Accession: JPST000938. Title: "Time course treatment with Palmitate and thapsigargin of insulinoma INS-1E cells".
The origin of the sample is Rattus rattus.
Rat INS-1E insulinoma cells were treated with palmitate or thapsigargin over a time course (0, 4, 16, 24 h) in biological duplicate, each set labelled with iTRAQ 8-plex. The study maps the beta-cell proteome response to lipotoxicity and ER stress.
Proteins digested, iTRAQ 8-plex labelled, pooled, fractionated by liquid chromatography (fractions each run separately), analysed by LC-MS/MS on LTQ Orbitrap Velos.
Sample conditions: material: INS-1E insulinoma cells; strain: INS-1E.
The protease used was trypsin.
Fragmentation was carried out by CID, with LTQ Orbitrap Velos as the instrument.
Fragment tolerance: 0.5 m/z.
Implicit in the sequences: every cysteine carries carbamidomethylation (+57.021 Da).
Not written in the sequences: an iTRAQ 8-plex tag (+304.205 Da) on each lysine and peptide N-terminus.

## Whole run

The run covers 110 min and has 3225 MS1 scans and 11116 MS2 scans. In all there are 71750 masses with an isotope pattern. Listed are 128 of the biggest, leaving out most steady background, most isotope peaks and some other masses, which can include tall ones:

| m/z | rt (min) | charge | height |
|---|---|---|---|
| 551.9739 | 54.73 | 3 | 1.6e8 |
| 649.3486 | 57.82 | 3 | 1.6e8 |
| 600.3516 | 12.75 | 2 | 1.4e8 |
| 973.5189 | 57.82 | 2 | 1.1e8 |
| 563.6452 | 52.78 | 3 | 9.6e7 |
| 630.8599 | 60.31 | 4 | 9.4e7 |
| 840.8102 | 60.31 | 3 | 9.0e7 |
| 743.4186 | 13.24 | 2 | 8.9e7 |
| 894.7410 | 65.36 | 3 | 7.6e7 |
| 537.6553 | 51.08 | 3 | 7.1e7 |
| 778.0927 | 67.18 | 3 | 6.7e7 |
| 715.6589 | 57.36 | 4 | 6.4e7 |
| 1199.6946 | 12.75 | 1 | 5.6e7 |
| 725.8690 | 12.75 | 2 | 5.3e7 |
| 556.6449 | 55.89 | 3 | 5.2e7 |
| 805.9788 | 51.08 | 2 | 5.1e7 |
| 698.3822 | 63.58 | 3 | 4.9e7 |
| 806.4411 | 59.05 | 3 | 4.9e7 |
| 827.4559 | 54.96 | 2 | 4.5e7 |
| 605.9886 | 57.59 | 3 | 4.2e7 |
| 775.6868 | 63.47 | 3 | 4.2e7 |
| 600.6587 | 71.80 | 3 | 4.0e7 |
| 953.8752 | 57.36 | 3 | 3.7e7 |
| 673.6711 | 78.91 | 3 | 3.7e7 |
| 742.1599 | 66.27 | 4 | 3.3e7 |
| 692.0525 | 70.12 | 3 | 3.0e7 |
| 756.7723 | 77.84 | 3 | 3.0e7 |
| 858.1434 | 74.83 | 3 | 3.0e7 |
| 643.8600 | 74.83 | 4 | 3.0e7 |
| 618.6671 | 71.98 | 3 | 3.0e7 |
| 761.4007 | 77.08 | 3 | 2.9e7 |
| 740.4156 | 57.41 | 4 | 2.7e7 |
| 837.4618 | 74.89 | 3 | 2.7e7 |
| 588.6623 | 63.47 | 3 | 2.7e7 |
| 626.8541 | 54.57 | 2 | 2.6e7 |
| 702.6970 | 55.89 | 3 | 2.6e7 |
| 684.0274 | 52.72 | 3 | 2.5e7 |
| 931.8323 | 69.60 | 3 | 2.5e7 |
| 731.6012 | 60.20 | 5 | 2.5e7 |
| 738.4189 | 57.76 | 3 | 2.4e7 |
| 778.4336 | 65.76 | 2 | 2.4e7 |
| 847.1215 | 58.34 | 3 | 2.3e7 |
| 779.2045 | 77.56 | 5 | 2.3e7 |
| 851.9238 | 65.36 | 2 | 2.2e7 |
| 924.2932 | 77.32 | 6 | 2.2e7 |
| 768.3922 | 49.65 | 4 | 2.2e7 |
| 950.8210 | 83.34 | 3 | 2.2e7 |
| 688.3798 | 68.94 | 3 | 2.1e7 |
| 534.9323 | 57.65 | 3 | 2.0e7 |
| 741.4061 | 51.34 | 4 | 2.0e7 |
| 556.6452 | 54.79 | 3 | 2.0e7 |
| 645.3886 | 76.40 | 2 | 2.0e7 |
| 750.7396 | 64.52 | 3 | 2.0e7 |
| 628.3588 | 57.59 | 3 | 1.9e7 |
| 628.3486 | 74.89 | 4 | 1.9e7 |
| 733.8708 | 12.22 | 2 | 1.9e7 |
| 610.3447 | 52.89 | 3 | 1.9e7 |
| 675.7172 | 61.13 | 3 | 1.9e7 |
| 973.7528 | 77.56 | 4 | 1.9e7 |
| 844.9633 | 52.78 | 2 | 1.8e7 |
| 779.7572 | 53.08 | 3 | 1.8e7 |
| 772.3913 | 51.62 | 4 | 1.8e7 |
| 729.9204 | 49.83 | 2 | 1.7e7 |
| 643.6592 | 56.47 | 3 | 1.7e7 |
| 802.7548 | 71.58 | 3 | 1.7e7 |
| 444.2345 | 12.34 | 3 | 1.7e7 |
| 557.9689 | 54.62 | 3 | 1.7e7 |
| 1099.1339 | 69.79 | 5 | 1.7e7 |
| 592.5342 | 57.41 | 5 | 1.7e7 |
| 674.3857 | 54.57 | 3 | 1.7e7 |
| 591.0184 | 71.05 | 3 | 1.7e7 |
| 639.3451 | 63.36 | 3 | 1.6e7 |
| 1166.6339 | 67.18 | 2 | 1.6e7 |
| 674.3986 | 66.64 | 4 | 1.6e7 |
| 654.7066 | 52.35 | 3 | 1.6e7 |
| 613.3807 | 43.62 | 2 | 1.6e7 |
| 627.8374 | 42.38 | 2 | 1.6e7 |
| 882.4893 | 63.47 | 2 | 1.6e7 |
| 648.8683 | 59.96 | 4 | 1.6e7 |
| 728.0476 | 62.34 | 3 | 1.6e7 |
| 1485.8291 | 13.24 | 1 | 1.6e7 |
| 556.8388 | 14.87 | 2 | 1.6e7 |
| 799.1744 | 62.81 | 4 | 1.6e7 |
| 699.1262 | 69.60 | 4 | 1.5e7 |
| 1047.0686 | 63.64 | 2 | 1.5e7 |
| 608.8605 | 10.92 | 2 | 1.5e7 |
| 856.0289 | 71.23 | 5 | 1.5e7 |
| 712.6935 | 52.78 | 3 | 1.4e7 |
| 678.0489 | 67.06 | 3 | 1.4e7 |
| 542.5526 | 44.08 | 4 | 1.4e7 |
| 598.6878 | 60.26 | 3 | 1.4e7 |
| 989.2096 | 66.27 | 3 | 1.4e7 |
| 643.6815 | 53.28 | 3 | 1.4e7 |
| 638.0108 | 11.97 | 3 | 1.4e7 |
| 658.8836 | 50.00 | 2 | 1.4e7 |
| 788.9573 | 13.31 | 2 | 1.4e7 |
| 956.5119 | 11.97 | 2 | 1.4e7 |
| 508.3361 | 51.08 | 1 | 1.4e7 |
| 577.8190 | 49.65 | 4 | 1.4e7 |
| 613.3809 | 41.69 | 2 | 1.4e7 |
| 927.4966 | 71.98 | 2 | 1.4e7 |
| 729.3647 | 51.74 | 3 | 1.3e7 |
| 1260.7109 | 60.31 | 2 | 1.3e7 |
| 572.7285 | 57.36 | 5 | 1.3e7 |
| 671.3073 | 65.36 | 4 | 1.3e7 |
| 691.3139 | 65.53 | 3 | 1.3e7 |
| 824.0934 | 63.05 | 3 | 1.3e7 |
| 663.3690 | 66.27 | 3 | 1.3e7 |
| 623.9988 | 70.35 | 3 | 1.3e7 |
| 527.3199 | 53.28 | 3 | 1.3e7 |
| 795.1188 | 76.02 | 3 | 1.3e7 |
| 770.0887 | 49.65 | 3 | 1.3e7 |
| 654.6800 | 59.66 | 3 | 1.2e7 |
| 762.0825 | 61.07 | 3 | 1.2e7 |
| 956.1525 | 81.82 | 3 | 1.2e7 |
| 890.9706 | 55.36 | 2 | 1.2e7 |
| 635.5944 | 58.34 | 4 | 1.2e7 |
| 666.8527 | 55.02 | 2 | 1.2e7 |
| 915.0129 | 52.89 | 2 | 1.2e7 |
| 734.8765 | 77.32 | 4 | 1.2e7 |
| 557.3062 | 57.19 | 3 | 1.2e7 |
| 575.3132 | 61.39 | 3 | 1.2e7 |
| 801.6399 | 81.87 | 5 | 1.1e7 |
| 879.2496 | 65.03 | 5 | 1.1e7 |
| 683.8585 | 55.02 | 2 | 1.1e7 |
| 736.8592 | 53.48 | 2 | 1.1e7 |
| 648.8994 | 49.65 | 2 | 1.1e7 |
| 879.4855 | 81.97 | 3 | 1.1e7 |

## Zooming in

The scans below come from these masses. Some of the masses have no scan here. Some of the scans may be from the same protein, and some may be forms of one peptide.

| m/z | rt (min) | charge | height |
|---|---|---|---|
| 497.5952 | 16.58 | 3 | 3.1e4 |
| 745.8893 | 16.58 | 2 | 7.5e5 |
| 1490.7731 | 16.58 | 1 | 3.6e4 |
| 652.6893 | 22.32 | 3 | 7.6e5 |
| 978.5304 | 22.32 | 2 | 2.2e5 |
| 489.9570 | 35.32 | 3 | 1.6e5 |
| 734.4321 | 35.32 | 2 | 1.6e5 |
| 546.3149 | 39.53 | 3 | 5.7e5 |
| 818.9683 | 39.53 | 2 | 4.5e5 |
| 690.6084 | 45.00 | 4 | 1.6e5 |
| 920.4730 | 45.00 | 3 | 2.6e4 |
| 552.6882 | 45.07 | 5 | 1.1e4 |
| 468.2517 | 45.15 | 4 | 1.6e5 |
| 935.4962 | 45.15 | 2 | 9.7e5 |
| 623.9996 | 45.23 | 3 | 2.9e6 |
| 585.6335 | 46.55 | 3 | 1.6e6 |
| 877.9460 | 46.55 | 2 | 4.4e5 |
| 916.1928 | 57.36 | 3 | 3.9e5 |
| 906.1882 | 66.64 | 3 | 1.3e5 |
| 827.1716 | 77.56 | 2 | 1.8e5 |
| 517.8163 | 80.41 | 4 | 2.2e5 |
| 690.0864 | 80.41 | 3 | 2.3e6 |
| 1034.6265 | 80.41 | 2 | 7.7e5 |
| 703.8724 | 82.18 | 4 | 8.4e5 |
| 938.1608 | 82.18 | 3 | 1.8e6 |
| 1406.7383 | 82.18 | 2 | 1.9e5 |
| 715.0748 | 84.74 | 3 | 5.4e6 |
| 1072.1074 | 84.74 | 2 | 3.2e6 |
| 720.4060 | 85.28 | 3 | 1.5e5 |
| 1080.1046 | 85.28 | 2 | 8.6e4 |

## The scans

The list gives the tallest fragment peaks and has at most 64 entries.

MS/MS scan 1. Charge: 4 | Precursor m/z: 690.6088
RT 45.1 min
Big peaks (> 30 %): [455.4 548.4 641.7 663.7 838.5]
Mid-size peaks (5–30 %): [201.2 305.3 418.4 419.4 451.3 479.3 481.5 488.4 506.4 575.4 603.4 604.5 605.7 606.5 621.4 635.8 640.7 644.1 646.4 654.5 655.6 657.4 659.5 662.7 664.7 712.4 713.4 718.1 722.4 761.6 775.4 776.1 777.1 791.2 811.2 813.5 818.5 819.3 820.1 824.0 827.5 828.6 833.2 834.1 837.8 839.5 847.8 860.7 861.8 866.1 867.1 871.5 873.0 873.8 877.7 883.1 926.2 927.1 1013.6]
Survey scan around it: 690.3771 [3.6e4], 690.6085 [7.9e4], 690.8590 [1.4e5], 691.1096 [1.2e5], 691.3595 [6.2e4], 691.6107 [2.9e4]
ID: SSPFDNRLNVDDADSTKNR
Certainty: 0.99
Protein: Secretogranin-3 (Scg3, P47868, Rattus norvegicus)
Peak annotations: [(455.4, "y5 2+"), (663.7, "y9 2+"), (641.7, "y14 3+"), (479.3, "b2"), (838.5, "b5"), (718.1, "b10 2+"), (775.4, "b11 2+"), (833.2, "b12 2+"), (926.2, "b14 2+"), (654.5, "y9-H2O 2+"), (659.5, "b9-H2O 2+"), (451.3, "a2"), (548.4, "a3 or y7 2+"), (839.5, "b5 iso1")]

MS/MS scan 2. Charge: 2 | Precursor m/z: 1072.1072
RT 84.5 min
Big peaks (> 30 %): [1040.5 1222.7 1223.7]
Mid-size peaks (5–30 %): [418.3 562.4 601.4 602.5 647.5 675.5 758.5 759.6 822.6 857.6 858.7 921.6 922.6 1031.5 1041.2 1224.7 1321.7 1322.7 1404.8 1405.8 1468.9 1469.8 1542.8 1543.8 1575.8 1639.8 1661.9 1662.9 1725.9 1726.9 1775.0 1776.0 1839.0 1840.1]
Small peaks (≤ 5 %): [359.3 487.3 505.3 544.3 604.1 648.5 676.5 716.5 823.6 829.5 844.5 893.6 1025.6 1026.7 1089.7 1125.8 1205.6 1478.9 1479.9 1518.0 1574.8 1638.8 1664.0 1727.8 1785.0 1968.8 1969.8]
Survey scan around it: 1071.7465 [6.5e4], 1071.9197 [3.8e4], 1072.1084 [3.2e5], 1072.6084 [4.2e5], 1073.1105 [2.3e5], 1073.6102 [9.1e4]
ID: LSGIM(+15.99)VPAPIQDLEALR
Certainty: 0.99
Protein: Ataxin-10 (Atxn10, Q9ER24, Rattus norvegicus)
Peak annotations: [(359.3, "y3"), (601.4, "y5"), (716.5, "y6"), (844.5, "y7"), (1125.8, "y10"), (1222.7, "y11"), (1321.7, "y12"), (1468.9, "y13"), (1725.9, "y16"), (418.3, "b1"), (505.3, "b2"), (562.4, "b3"), (675.5, "b4"), (822.6, "b5"), (921.6, "b6"), (1089.7, "b8"), (1542.8, "b12"), (1785.0, "b14"), (1205.6, "y11-NH3"), (487.3, "b2-H2O"), (544.3, "b3-H2O"), (1839.0, "b15-NH3"), (647.5, "a4"), (893.6, "a6"), (602.5, "y5 iso1"), (676.5, "b4 iso1"), (823.6, "b5 iso1"), (922.6, "b6 iso1"), (1223.7, "y11 iso1"), (1322.7, "y12 iso1"), (1543.8, "b12 iso1"), (1726.9, "y16 iso1")]

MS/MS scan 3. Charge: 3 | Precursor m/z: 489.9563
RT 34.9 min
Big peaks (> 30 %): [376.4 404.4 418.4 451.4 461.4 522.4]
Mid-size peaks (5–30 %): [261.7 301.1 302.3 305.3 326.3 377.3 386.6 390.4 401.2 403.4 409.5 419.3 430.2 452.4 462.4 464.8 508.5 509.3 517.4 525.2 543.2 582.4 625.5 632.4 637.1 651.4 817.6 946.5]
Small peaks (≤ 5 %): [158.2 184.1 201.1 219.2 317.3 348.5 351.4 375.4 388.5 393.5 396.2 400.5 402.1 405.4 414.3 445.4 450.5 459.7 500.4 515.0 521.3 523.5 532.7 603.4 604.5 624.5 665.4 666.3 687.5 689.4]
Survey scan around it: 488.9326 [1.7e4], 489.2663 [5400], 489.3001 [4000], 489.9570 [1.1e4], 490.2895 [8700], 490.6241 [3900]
ID: VLDGQEAK
Certainty: 0.99
Protein: Methylglutaconyl-CoA hydratase, mitochondrial (Auh, F1LU71, Rattus norvegicus)
Peak annotations: [(451.4, "y1"), (522.4, "y2"), (651.4, "y3"), (390.4, "y4 2+"), (404.4, "b1"), (517.4, "b2"), (632.4, "b3"), (689.4, "b4"), (817.6, "b5"), (946.5, "b6"), (509.3, "b7 2+"), (464.8, "b6-H2O 2+"), (376.4, "a1"), (604.5, "a3"), (405.4, "b1 iso1"), (452.4, "y1 iso1"), (523.5, "y2 iso1")]

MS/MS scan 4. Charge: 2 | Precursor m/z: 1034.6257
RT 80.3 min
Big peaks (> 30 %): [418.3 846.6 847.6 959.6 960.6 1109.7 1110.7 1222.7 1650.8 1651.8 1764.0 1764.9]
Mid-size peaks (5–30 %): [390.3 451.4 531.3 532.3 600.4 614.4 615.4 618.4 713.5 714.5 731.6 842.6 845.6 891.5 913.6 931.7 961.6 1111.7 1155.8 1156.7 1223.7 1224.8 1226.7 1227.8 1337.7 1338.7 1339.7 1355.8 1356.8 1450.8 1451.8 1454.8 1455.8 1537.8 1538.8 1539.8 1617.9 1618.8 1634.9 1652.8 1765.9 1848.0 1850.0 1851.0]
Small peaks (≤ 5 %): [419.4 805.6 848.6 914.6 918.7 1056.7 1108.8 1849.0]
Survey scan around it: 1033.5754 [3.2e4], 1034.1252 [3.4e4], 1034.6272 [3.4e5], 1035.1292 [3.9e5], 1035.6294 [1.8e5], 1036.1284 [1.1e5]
ID: IISLDLPVAEVYK
Certainty: 0.99
Protein: E3 ubiquitin-protein ligase UBR4 (Ubr4, Q2TL32, Rattus norvegicus)
Peak annotations: [(451.4, "y1"), (614.4, "y2"), (842.6, "y4"), (913.6, "y5"), (1109.7, "y7"), (1222.7, "y8"), (1337.7, "y9"), (1450.8, "y10"), (1537.8, "y11"), (1650.8, "y12"), (418.3, "b1"), (531.3, "b2"), (618.4, "b3"), (731.6, "b4"), (846.6, "b5"), (959.6, "b6"), (1056.7, "b7"), (1155.8, "b8"), (1226.7, "b9"), (1355.8, "b10"), (1454.8, "b11"), (1617.9, "b12"), (600.4, "b3-H2O"), (390.3, "a1"), (931.7, "a6"), (713.5, "y3 or b4-H2O"), (419.4, "b1 iso1"), (532.3, "b2 iso1"), (615.4, "y2 iso1"), (847.6, "b5 iso1"), (914.6, "y5 iso1"), (960.6, "b6 iso1"), (1110.7, "y7 iso1"), (1156.7, "b8 iso1"), (1223.7, "y8 iso1"), (1227.8, "b9 iso1"), (1338.7, "y9 iso1"), (1356.8, "b10 iso1"), (1451.8, "y10 iso1"), (1455.8, "b11 iso1"), (1538.8, "y11 iso1"), (1651.8, "y12 iso1")]

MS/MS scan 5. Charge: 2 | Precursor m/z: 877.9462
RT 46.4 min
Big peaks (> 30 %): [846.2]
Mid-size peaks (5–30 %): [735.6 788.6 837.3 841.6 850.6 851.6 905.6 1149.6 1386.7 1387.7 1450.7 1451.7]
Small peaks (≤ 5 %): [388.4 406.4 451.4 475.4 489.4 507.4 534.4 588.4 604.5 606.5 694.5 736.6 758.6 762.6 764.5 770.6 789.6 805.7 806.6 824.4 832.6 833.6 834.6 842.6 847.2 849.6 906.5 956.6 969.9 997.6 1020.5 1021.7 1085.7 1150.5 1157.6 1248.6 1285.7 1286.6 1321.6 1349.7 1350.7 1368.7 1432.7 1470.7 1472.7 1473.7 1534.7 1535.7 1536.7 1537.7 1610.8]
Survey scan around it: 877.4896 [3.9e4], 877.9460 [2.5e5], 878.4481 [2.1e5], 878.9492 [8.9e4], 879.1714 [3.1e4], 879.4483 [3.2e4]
ID: TTVEDFCM(+15.99)K
Certainty: 0.99
Protein: Developmentally-regulated GTP-binding protein 1 (Drg1, Q5I0F0, Rattus norvegicus)
Peak annotations: [(451.4, "y1"), (758.6, "y3"), (905.6, "y4"), (1020.5, "y5"), (1149.6, "y6"), (1349.7, "y8"), (406.4, "b1"), (507.4, "b2"), (606.5, "b3"), (735.6, "b4"), (850.6, "b5"), (997.6, "b6"), (1157.6, "b7"), (489.4, "b2-H2O"), (588.4, "b3-H2O"), (832.6, "b5-H2O"), (736.6, "b4 iso1"), (851.6, "b5 iso1"), (906.5, "y4 iso1"), (1021.7, "y5 iso1"), (1150.5, "y6 iso1"), (1350.7, "y8 iso1")]

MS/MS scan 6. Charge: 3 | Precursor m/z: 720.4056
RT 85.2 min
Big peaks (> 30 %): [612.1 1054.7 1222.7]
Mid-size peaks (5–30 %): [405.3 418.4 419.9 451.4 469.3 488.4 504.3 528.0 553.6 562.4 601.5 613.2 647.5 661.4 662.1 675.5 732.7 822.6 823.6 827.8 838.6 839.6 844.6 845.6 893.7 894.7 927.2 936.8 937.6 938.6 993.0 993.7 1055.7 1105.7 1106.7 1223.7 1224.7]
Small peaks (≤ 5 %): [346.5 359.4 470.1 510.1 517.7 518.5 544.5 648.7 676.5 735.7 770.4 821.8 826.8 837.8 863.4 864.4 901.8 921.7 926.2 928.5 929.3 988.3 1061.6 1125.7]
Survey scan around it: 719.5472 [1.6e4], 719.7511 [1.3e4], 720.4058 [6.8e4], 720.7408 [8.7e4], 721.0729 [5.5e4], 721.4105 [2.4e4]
Relative to scan 2, the neutral mass is about 16.00 Da heavier. Recurring here: that scan's b1, b3, b4, y3, y5, y7, y10 and y11. Moved by the same mass: that scan's b5 to 838.6, b6 to 937.6, b8 to 1105.7.
ID: LSGIM(+31.99)VPAPIQDLEALR
Certainty: 0.90
Protein: Ataxin-10 (Atxn10, Q9ER24, Rattus norvegicus)
Peak annotations: [(359.4, "y3"), (488.4, "y4"), (601.5, "y5"), (844.6, "y7"), (1054.7, "y9"), (528.0, "y9 2+"), (1125.7, "y10"), (1222.7, "y11"), (612.1, "y11 2+"), (661.4, "y12 2+"), (418.4, "b1"), (562.4, "b3"), (675.5, "b4"), (838.6, "b5"), (419.9, "b5 2+"), (937.6, "b6"), (1105.7, "b8"), (553.6, "b8 2+"), (936.8, "b15 2+"), (647.5, "a4"), (676.5, "b4 iso1"), (839.6, "b5 iso1"), (845.6, "y7 iso1"), (938.6, "b6 iso1"), (1055.7, "y9 iso1"), (1106.7, "b8 iso1"), (1223.7, "y11 iso1")]

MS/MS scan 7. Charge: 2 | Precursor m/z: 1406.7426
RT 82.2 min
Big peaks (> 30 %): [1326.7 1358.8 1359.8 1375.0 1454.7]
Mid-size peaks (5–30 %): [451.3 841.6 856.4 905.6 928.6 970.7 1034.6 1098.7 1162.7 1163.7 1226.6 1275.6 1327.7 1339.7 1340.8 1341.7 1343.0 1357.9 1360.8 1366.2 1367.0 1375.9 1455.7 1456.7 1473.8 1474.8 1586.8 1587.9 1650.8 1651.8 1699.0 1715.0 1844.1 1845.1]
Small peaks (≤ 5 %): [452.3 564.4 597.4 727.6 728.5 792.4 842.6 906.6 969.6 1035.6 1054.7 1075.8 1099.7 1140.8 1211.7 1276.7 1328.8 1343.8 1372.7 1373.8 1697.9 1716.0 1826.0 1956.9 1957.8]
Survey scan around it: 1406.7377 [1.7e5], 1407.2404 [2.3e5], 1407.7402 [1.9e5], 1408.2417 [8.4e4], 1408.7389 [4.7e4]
ID: M(+15.99)GM(+15.99)SIIEQLDPVSFSNYLK
Certainty: 0.99
Protein: Protein MEMO1 (Memo1, Q4QQR9, Rattus norvegicus)
Peak annotations: [(451.3, "y1"), (564.4, "y2"), (727.6, "y3"), (841.6, "y4"), (928.6, "y5"), (1075.8, "y6"), (1162.7, "y7"), (1358.8, "y9"), (1473.8, "y10"), (1586.8, "y11"), (1715.0, "y12"), (1844.1, "y13"), (452.3, "b1"), (856.4, "b5"), (969.6, "b6"), (1098.7, "b7"), (1226.6, "b8"), (1339.7, "b9"), (1454.7, "b10"), (1650.8, "b12"), (1340.8, "y9-H2O"), (1697.9, "y12-NH3"), (1826.0, "y13-H2O"), (842.6, "y4 iso1"), (1099.7, "b7 iso1"), (1163.7, "y7 iso1"), (1359.8, "y9 iso1"), (1455.7, "b10 iso1"), (1474.8, "y10 iso1"), (1587.9, "y11 iso1"), (1699.0, "y12-NH3 iso1"), (1716.0, "y12 iso1"), (1845.1, "y13 iso1")]

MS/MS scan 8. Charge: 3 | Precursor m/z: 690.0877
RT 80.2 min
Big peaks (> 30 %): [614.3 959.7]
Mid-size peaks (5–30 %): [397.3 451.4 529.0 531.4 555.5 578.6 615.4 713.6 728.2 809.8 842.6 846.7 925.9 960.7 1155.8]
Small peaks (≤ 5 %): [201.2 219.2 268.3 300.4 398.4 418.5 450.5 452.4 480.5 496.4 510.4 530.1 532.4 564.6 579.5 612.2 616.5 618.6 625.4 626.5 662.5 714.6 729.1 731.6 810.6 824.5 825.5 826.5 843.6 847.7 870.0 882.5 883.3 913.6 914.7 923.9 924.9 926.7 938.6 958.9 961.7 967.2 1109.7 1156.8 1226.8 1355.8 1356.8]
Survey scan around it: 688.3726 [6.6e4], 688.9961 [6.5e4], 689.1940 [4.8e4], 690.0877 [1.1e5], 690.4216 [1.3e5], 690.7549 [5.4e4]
The same neutral mass as scan 4, in a different charge state and at about the same time. Recurring here: scan 4's b2, b4, b5, b6, b8, y1, y4 and y5.
ID: IISLDLPVAEVYK
Certainty: 0.99
Protein: E3 ubiquitin-protein ligase UBR4 (Ubr4, Q2TL32, Rattus norvegicus)
Peak annotations: [(451.4, "y1"), (713.6, "y3"), (842.6, "y4"), (913.6, "y5"), (555.5, "y7 2+"), (418.5, "b1"), (531.4, "b2"), (731.6, "b4"), (846.7, "b5"), (959.7, "b6"), (480.5, "b6 2+"), (529.0, "b7 2+"), (1155.8, "b8"), (578.6, "b8 2+"), (728.2, "b11 2+"), (809.8, "b12 2+"), (825.5, "y4-NH3"), (614.3, "y2 or b9 2+"), (452.4, "y1 iso1"), (532.4, "b2 iso1"), (714.6, "y3 iso1"), (843.6, "y4 iso1"), (847.7, "b5 iso1"), (914.7, "y5 iso1"), (960.7, "b6 iso1"), (1156.8, "b8 iso1")]

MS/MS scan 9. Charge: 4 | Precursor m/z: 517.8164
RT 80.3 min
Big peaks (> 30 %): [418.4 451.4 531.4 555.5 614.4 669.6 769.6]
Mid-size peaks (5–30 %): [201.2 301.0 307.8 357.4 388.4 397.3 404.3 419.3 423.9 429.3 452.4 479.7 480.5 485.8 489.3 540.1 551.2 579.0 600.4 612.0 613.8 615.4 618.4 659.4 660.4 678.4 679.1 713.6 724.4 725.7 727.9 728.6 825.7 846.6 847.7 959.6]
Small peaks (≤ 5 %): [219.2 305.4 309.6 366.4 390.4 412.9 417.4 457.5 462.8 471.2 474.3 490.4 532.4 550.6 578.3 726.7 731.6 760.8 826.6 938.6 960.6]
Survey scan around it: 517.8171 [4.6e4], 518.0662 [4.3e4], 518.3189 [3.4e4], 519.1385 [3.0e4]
Same neutral mass as scan 4, at another charge and at about the same time. The peaks in common include scan 4's b1, b2, b3, b4, b5, b6, y1 and y2.
ID: IISLDLPVAEVYK
Certainty: 0.99
Protein: E3 ubiquitin-protein ligase UBR4 (Ubr4, Q2TL32, Rattus norvegicus)
Peak annotations: [(451.4, "y1"), (614.4, "y2"), (307.8, "y2 2+"), (357.4, "y3 2+"), (555.5, "y7 2+"), (612.0, "y8 2+"), (669.6, "y9 2+"), (769.6, "y11 2+"), (418.4, "b1"), (531.4, "b2"), (618.4, "b3"), (731.6, "b4"), (846.6, "b5"), (959.6, "b6"), (480.5, "b6 2+"), (613.8, "b9 2+"), (678.4, "b10 2+"), (727.9, "b11 2+"), (600.4, "b3-H2O"), (390.4, "a1"), (713.6, "y3 or b4-H2O"), (419.3, "b1 iso1"), (452.4, "y1 iso1"), (532.4, "b2 iso1"), (615.4, "y2 iso1"), (847.7, "b5 iso1"), (960.6, "b6 iso1")]

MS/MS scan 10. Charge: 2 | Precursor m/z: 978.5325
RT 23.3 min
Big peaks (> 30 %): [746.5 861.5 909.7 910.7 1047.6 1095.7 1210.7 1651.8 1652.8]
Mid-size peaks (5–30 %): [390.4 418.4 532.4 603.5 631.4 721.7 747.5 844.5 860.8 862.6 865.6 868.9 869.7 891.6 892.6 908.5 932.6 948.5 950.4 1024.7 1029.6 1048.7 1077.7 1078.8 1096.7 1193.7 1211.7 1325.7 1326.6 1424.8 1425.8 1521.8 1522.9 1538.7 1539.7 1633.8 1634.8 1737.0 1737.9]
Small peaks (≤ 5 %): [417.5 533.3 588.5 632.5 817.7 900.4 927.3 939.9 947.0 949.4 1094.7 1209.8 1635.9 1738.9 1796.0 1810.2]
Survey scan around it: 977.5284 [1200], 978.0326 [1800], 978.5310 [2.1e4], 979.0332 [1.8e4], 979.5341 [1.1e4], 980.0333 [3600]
ID: LNVDDADSTKNR
Certainty: 0.99
Protein: Secretogranin-3 (Scg3, P47868, Rattus norvegicus)
Peak annotations: [(721.7, "y3"), (909.7, "y5"), (1024.7, "y6"), (1095.7, "y7"), (1210.7, "y8"), (1325.7, "y9"), (1424.8, "y10"), (1538.7, "y11"), (418.4, "b1"), (532.4, "b2"), (631.4, "b3"), (746.5, "b4"), (861.5, "b5"), (932.6, "b6"), (1047.6, "b7"), (1077.7, "y7-H2O"), (1193.7, "y8-NH3"), (1521.8, "y11-NH3"), (844.5, "b5-NH3"), (1029.6, "b7-H2O"), (390.4, "a1"), (603.5, "a3"), (891.6, "y5-H2O or b11 2+"), (533.3, "b2 iso1"), (632.5, "b3 iso1"), (747.5, "b4 iso1"), (862.6, "b5 iso1"), (910.7, "y5 iso1"), (1048.7, "b7 iso1"), (1096.7, "y7 iso1"), (1211.7, "y8 iso1"), (1326.6, "y9 iso1"), (1425.8, "y10 iso1"), (1522.9, "y11-NH3 iso1"), (1539.7, "y11 iso1")]

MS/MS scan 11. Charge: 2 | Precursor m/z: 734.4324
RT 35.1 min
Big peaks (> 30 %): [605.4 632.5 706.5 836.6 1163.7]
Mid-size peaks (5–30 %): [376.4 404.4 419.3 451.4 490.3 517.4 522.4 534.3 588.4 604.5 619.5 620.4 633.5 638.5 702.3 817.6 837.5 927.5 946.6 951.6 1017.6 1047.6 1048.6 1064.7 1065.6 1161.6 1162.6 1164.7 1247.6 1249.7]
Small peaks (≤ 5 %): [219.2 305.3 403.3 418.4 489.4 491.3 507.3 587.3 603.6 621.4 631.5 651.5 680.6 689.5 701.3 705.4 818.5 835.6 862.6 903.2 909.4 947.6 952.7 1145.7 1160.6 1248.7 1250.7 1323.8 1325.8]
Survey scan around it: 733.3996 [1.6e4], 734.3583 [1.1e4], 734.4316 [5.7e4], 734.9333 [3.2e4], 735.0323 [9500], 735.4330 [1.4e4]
Same neutral mass as scan 3, at another charge and at about the same time. The peaks in common include scan 3's b2, b3, b4, b5, b6, y1, y2 and y3.
ID: VLDGQEAK
Certainty: 0.99
Protein: Methylglutaconyl-CoA hydratase, mitochondrial (Auh, F1LU71, Rattus norvegicus)
Peak annotations: [(451.4, "y1"), (522.4, "y2"), (651.5, "y3"), (836.6, "y5"), (951.6, "y6"), (1064.7, "y7"), (404.4, "b1"), (517.4, "b2"), (632.5, "b3"), (689.5, "b4"), (817.6, "b5"), (946.6, "b6"), (1017.6, "b7"), (1047.6, "y7-NH3"), (376.4, "a1"), (489.4, "a2"), (604.5, "a3"), (837.5, "y5 iso1"), (947.6, "b6 iso1"), (952.7, "y6 iso1"), (1065.6, "y7 iso1")]

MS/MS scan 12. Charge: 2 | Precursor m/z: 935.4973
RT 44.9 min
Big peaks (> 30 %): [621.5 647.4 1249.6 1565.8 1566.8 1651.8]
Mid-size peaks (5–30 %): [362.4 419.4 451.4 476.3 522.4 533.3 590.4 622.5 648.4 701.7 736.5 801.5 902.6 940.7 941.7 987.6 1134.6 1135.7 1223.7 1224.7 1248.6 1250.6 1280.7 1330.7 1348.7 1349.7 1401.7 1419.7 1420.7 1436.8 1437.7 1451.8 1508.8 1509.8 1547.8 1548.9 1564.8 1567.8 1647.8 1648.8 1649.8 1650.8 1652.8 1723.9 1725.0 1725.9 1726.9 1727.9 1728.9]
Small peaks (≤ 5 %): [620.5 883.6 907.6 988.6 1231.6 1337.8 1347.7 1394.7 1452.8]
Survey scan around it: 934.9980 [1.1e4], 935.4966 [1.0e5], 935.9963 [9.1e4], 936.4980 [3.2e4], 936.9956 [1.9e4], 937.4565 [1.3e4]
ID: GGGGGGPGEGFDVAK
Certainty: 0.99
Protein: Developmentally-regulated GTP-binding protein 1 (Drg1, Q5I0F0, Rattus norvegicus)
Peak annotations: [(451.4, "y1"), (522.4, "y2"), (621.5, "y3"), (736.5, "y4"), (883.6, "y5"), (940.7, "y6"), (1223.7, "y9"), (1280.7, "y10"), (1337.8, "y11"), (1394.7, "y12"), (1451.8, "y13"), (1508.8, "y14"), (362.4, "b1"), (419.4, "b2"), (476.3, "b3"), (533.3, "b4"), (590.4, "b5"), (647.4, "b6"), (801.5, "b8"), (987.6, "b10"), (1134.6, "b11"), (1249.6, "b12"), (1348.7, "b13"), (1419.7, "b14"), (1231.6, "b12-H2O"), (1330.7, "b13-H2O"), (1401.7, "b14-H2O"), (622.5, "y3 iso1"), (648.4, "b6 iso1"), (941.7, "y6 iso1"), (988.6, "b10 iso1"), (1135.7, "b11 iso1"), (1224.7, "y9 iso1"), (1250.6, "b12 iso1"), (1349.7, "b13 iso1"), (1420.7, "b14 iso1"), (1452.8, "y13 iso1"), (1509.8, "y14 iso1")]

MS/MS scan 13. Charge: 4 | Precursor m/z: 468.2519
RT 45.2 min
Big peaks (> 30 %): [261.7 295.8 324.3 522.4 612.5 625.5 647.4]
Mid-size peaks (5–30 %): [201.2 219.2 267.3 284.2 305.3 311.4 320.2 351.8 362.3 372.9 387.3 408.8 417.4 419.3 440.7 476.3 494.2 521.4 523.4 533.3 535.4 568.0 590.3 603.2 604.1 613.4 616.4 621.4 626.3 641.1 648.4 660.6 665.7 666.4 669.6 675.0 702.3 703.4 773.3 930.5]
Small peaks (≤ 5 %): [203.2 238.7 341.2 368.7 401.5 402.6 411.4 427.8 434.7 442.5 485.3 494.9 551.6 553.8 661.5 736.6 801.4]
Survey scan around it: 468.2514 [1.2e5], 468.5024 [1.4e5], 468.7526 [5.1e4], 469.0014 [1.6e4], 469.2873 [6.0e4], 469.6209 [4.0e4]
Same neutral mass as scan 12, in a different charge state and at about the same time. Recurring here: scan 12's b2, b3, b4, b5, b6, b8, y2 and y3.
ID: GGGGGGPGEGFDVAK
Certainty: 0.99
Protein: Developmentally-regulated GTP-binding protein 1 (Drg1, Q5I0F0, Rattus norvegicus)
Peak annotations: [(522.4, "y2"), (261.7, "y2 2+"), (621.4, "y3"), (311.4, "y3 2+"), (368.7, "y4 2+"), (535.4, "y7 2+"), (612.5, "y9 2+"), (641.1, "y10 2+"), (669.6, "y11 2+"), (362.3, "b1"), (419.3, "b2"), (476.3, "b3"), (533.3, "b4"), (267.3, "b4 2+"), (590.3, "b5"), (295.8, "b5 2+"), (647.4, "b6"), (324.3, "b6 2+"), (801.4, "b8"), (930.5, "b9"), (494.2, "b10 2+"), (568.0, "b11 2+"), (625.5, "b12 2+"), (675.0, "b13 2+"), (616.4, "b12-H2O 2+"), (523.4, "y2 iso1"), (648.4, "b6 iso1")]

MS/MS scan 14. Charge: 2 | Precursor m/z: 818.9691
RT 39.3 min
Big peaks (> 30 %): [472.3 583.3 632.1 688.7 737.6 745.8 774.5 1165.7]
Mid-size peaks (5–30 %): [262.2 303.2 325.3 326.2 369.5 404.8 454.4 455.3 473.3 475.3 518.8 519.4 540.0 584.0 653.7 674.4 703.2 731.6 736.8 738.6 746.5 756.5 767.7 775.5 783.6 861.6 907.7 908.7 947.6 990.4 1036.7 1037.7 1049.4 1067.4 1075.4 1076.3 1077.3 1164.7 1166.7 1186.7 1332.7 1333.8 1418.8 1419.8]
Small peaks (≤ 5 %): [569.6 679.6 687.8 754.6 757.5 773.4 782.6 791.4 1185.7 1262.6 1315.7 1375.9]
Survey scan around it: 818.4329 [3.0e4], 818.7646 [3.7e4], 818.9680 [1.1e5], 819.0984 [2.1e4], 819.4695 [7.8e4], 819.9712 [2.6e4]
ID: KAVEEPLNE
Certainty: 0.99
Protein: Leukocyte surface antigen CD47 (Cd47, A0A8L2R5X3, Rattus norvegicus)
Peak annotations: [(262.2, "y2"), (472.3, "y4"), (737.6, "b1"), (907.7, "b3"), (1036.7, "b4"), (1165.7, "b5"), (632.1, "b6 2+"), (1375.9, "b7"), (688.7, "b7 2+"), (745.8, "b8 2+"), (791.4, "b2-NH3"), (583.3, "b5 2+ or y5-H2O"), (473.3, "y4 iso1"), (738.6, "b1 iso1"), (908.7, "b3 iso1"), (1037.7, "b4 iso1"), (1166.7, "b5 iso1")]

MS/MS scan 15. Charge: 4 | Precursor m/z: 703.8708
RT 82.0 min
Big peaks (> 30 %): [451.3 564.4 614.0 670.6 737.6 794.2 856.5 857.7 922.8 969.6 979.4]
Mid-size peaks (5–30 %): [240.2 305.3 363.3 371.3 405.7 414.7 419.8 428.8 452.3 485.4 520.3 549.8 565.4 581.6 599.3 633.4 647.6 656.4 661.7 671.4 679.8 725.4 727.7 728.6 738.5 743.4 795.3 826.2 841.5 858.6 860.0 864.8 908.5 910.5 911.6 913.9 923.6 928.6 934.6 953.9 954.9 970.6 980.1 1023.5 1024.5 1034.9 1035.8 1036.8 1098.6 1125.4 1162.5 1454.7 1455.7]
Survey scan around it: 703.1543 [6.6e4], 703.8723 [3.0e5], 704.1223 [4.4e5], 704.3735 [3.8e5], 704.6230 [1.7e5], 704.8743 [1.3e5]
The same neutral mass as scan 7, in a different charge state and at about the same time. The peaks in common include scan 7's b6, b7, b10, y1, y2, y4, y5 and y7.
ID: M(+15.99)GM(+15.99)SIIEQLDPVSFSNYLK
Certainty: 0.99
Protein: Protein MEMO1 (Memo1, Q4QQR9, Rattus norvegicus)
Peak annotations: [(451.3, "y1"), (564.4, "y2"), (841.5, "y4"), (928.6, "y5"), (1162.5, "y7"), (679.8, "y9 2+"), (737.6, "y10 2+"), (794.2, "y11 2+"), (922.8, "y13 2+"), (979.4, "y14 2+"), (1035.8, "y15 2+"), (656.4, "b3"), (743.4, "b4"), (856.5, "b5"), (428.8, "b5 2+"), (969.6, "b6"), (485.4, "b6 2+"), (1098.6, "b7"), (549.8, "b7 2+"), (614.0, "b8 2+"), (670.6, "b9 2+"), (1454.7, "b10"), (826.2, "b12 2+"), (1125.4, "b17 2+"), (725.4, "b4-H2O"), (727.7, "y3 or b10 2+"), (565.4, "y2 iso1"), (970.6, "b6 iso1"), (1455.7, "b10 iso1")]

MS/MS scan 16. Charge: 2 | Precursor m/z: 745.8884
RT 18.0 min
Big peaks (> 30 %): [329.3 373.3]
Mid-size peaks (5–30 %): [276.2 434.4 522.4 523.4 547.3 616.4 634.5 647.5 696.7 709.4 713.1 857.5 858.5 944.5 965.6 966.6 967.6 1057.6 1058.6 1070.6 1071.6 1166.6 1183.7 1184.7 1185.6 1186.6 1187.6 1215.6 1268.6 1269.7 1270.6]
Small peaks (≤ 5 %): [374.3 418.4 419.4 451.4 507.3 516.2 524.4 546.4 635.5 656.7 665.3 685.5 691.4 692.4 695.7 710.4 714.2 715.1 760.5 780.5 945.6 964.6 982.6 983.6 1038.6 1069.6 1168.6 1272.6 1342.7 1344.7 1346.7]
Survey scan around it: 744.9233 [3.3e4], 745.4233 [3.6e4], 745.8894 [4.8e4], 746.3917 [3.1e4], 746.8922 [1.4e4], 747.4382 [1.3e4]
ID: ELSPGSGPGETR
Certainty: 0.99
Protein: Erythrocyte membrane protein band 4.1-like 2 (Epb41l2, A0A0G2K162, Rattus norvegicus)
Peak annotations: [(276.2, "y2"), (857.5, "y9"), (944.5, "y10"), (1057.6, "y11"), (434.4, "b1"), (547.3, "b2"), (634.5, "b3"), (1215.6, "b10"), (616.4, "b3-H2O or y6"), (635.5, "b3 iso1"), (858.5, "y9 iso1"), (945.6, "y10 iso1"), (1058.6, "y11 iso1")]

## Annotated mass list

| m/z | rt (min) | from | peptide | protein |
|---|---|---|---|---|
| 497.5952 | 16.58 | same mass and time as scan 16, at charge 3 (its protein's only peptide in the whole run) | ELSPGSGPGETR | Epb41l2 (rests on one peptide) |
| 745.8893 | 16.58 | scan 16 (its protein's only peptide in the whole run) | ELSPGSGPGETR | Epb41l2 (rests on one peptide) |
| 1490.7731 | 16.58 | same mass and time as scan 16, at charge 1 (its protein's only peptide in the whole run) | ELSPGSGPGETR | Epb41l2 (rests on one peptide) |
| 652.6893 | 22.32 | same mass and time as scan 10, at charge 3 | LNVDDADSTKNR | Scg3 |
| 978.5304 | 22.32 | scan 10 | LNVDDADSTKNR | Scg3 |
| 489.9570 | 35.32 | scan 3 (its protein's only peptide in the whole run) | VLDGQEAK | Auh (rests on one peptide) |
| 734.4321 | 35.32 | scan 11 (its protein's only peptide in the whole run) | VLDGQEAK | Auh (rests on one peptide) |
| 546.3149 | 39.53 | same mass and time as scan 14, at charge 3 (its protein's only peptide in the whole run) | KAVEEPLNE | Cd47 (rests on one peptide) |
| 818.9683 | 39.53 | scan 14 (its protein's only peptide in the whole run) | KAVEEPLNE | Cd47 (rests on one peptide) |
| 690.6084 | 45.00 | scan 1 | SSPFDNRLNVDDADSTKNR | Scg3 |
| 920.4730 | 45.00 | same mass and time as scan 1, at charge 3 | SSPFDNRLNVDDADSTKNR | Scg3 |
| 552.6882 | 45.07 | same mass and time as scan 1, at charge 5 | SSPFDNRLNVDDADSTKNR | Scg3 |
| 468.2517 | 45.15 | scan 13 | GGGGGGPGEGFDVAK | Drg1 |
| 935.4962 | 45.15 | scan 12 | GGGGGGPGEGFDVAK | Drg1 |
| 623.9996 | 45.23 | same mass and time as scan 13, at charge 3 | GGGGGGPGEGFDVAK | Drg1 |
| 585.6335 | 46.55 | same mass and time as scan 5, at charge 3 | TTVEDFCM(+15.99)K | Drg1 |
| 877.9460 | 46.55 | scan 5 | TTVEDFCM(+15.99)K | Drg1 |
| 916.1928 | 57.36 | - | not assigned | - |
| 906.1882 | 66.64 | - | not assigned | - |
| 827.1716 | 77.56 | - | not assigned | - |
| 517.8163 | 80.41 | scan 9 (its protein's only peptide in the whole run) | IISLDLPVAEVYK | Ubr4 (rests on one peptide) |
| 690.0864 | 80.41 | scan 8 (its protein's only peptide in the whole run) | IISLDLPVAEVYK | Ubr4 (rests on one peptide) |
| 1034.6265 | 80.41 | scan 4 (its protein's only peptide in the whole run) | IISLDLPVAEVYK | Ubr4 (rests on one peptide) |
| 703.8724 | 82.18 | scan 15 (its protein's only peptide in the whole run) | M(+15.99)GM(+15.99)SIIEQLDPVSFSNYLK | Memo1 (rests on one peptide) |
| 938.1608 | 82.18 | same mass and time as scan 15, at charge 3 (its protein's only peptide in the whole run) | M(+15.99)GM(+15.99)SIIEQLDPVSFSNYLK | Memo1 (rests on one peptide) |
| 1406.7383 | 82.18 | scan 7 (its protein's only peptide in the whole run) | M(+15.99)GM(+15.99)SIIEQLDPVSFSNYLK | Memo1 (rests on one peptide) |
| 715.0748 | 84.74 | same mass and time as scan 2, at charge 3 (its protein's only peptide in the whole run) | LSGIM(+15.99)VPAPIQDLEALR | Atxn10 (rests on one peptide) |
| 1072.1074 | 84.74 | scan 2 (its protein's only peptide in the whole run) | LSGIM(+15.99)VPAPIQDLEALR | Atxn10 (rests on one peptide) |
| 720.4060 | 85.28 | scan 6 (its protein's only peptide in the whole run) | LSGIM(+31.99)VPAPIQDLEALR | Atxn10 (rests on one peptide) |
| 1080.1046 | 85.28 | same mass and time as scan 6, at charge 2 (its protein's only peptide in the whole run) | LSGIM(+31.99)VPAPIQDLEALR | Atxn10 (rests on one peptide) |

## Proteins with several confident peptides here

- Scans 1 and 10: 2 peptides of Secretogranin-3 (Scg3, P47868, Rattus norvegicus). These scans cover residues 99-117 of its 471 residues.
- Scans 5, 12 and 13: 2 peptides of Developmentally-regulated GTP-binding protein 1 (Drg1, Q5I0F0, Rattus norvegicus). These scans cover residues 47-61 and 316-324 of its 367 residues.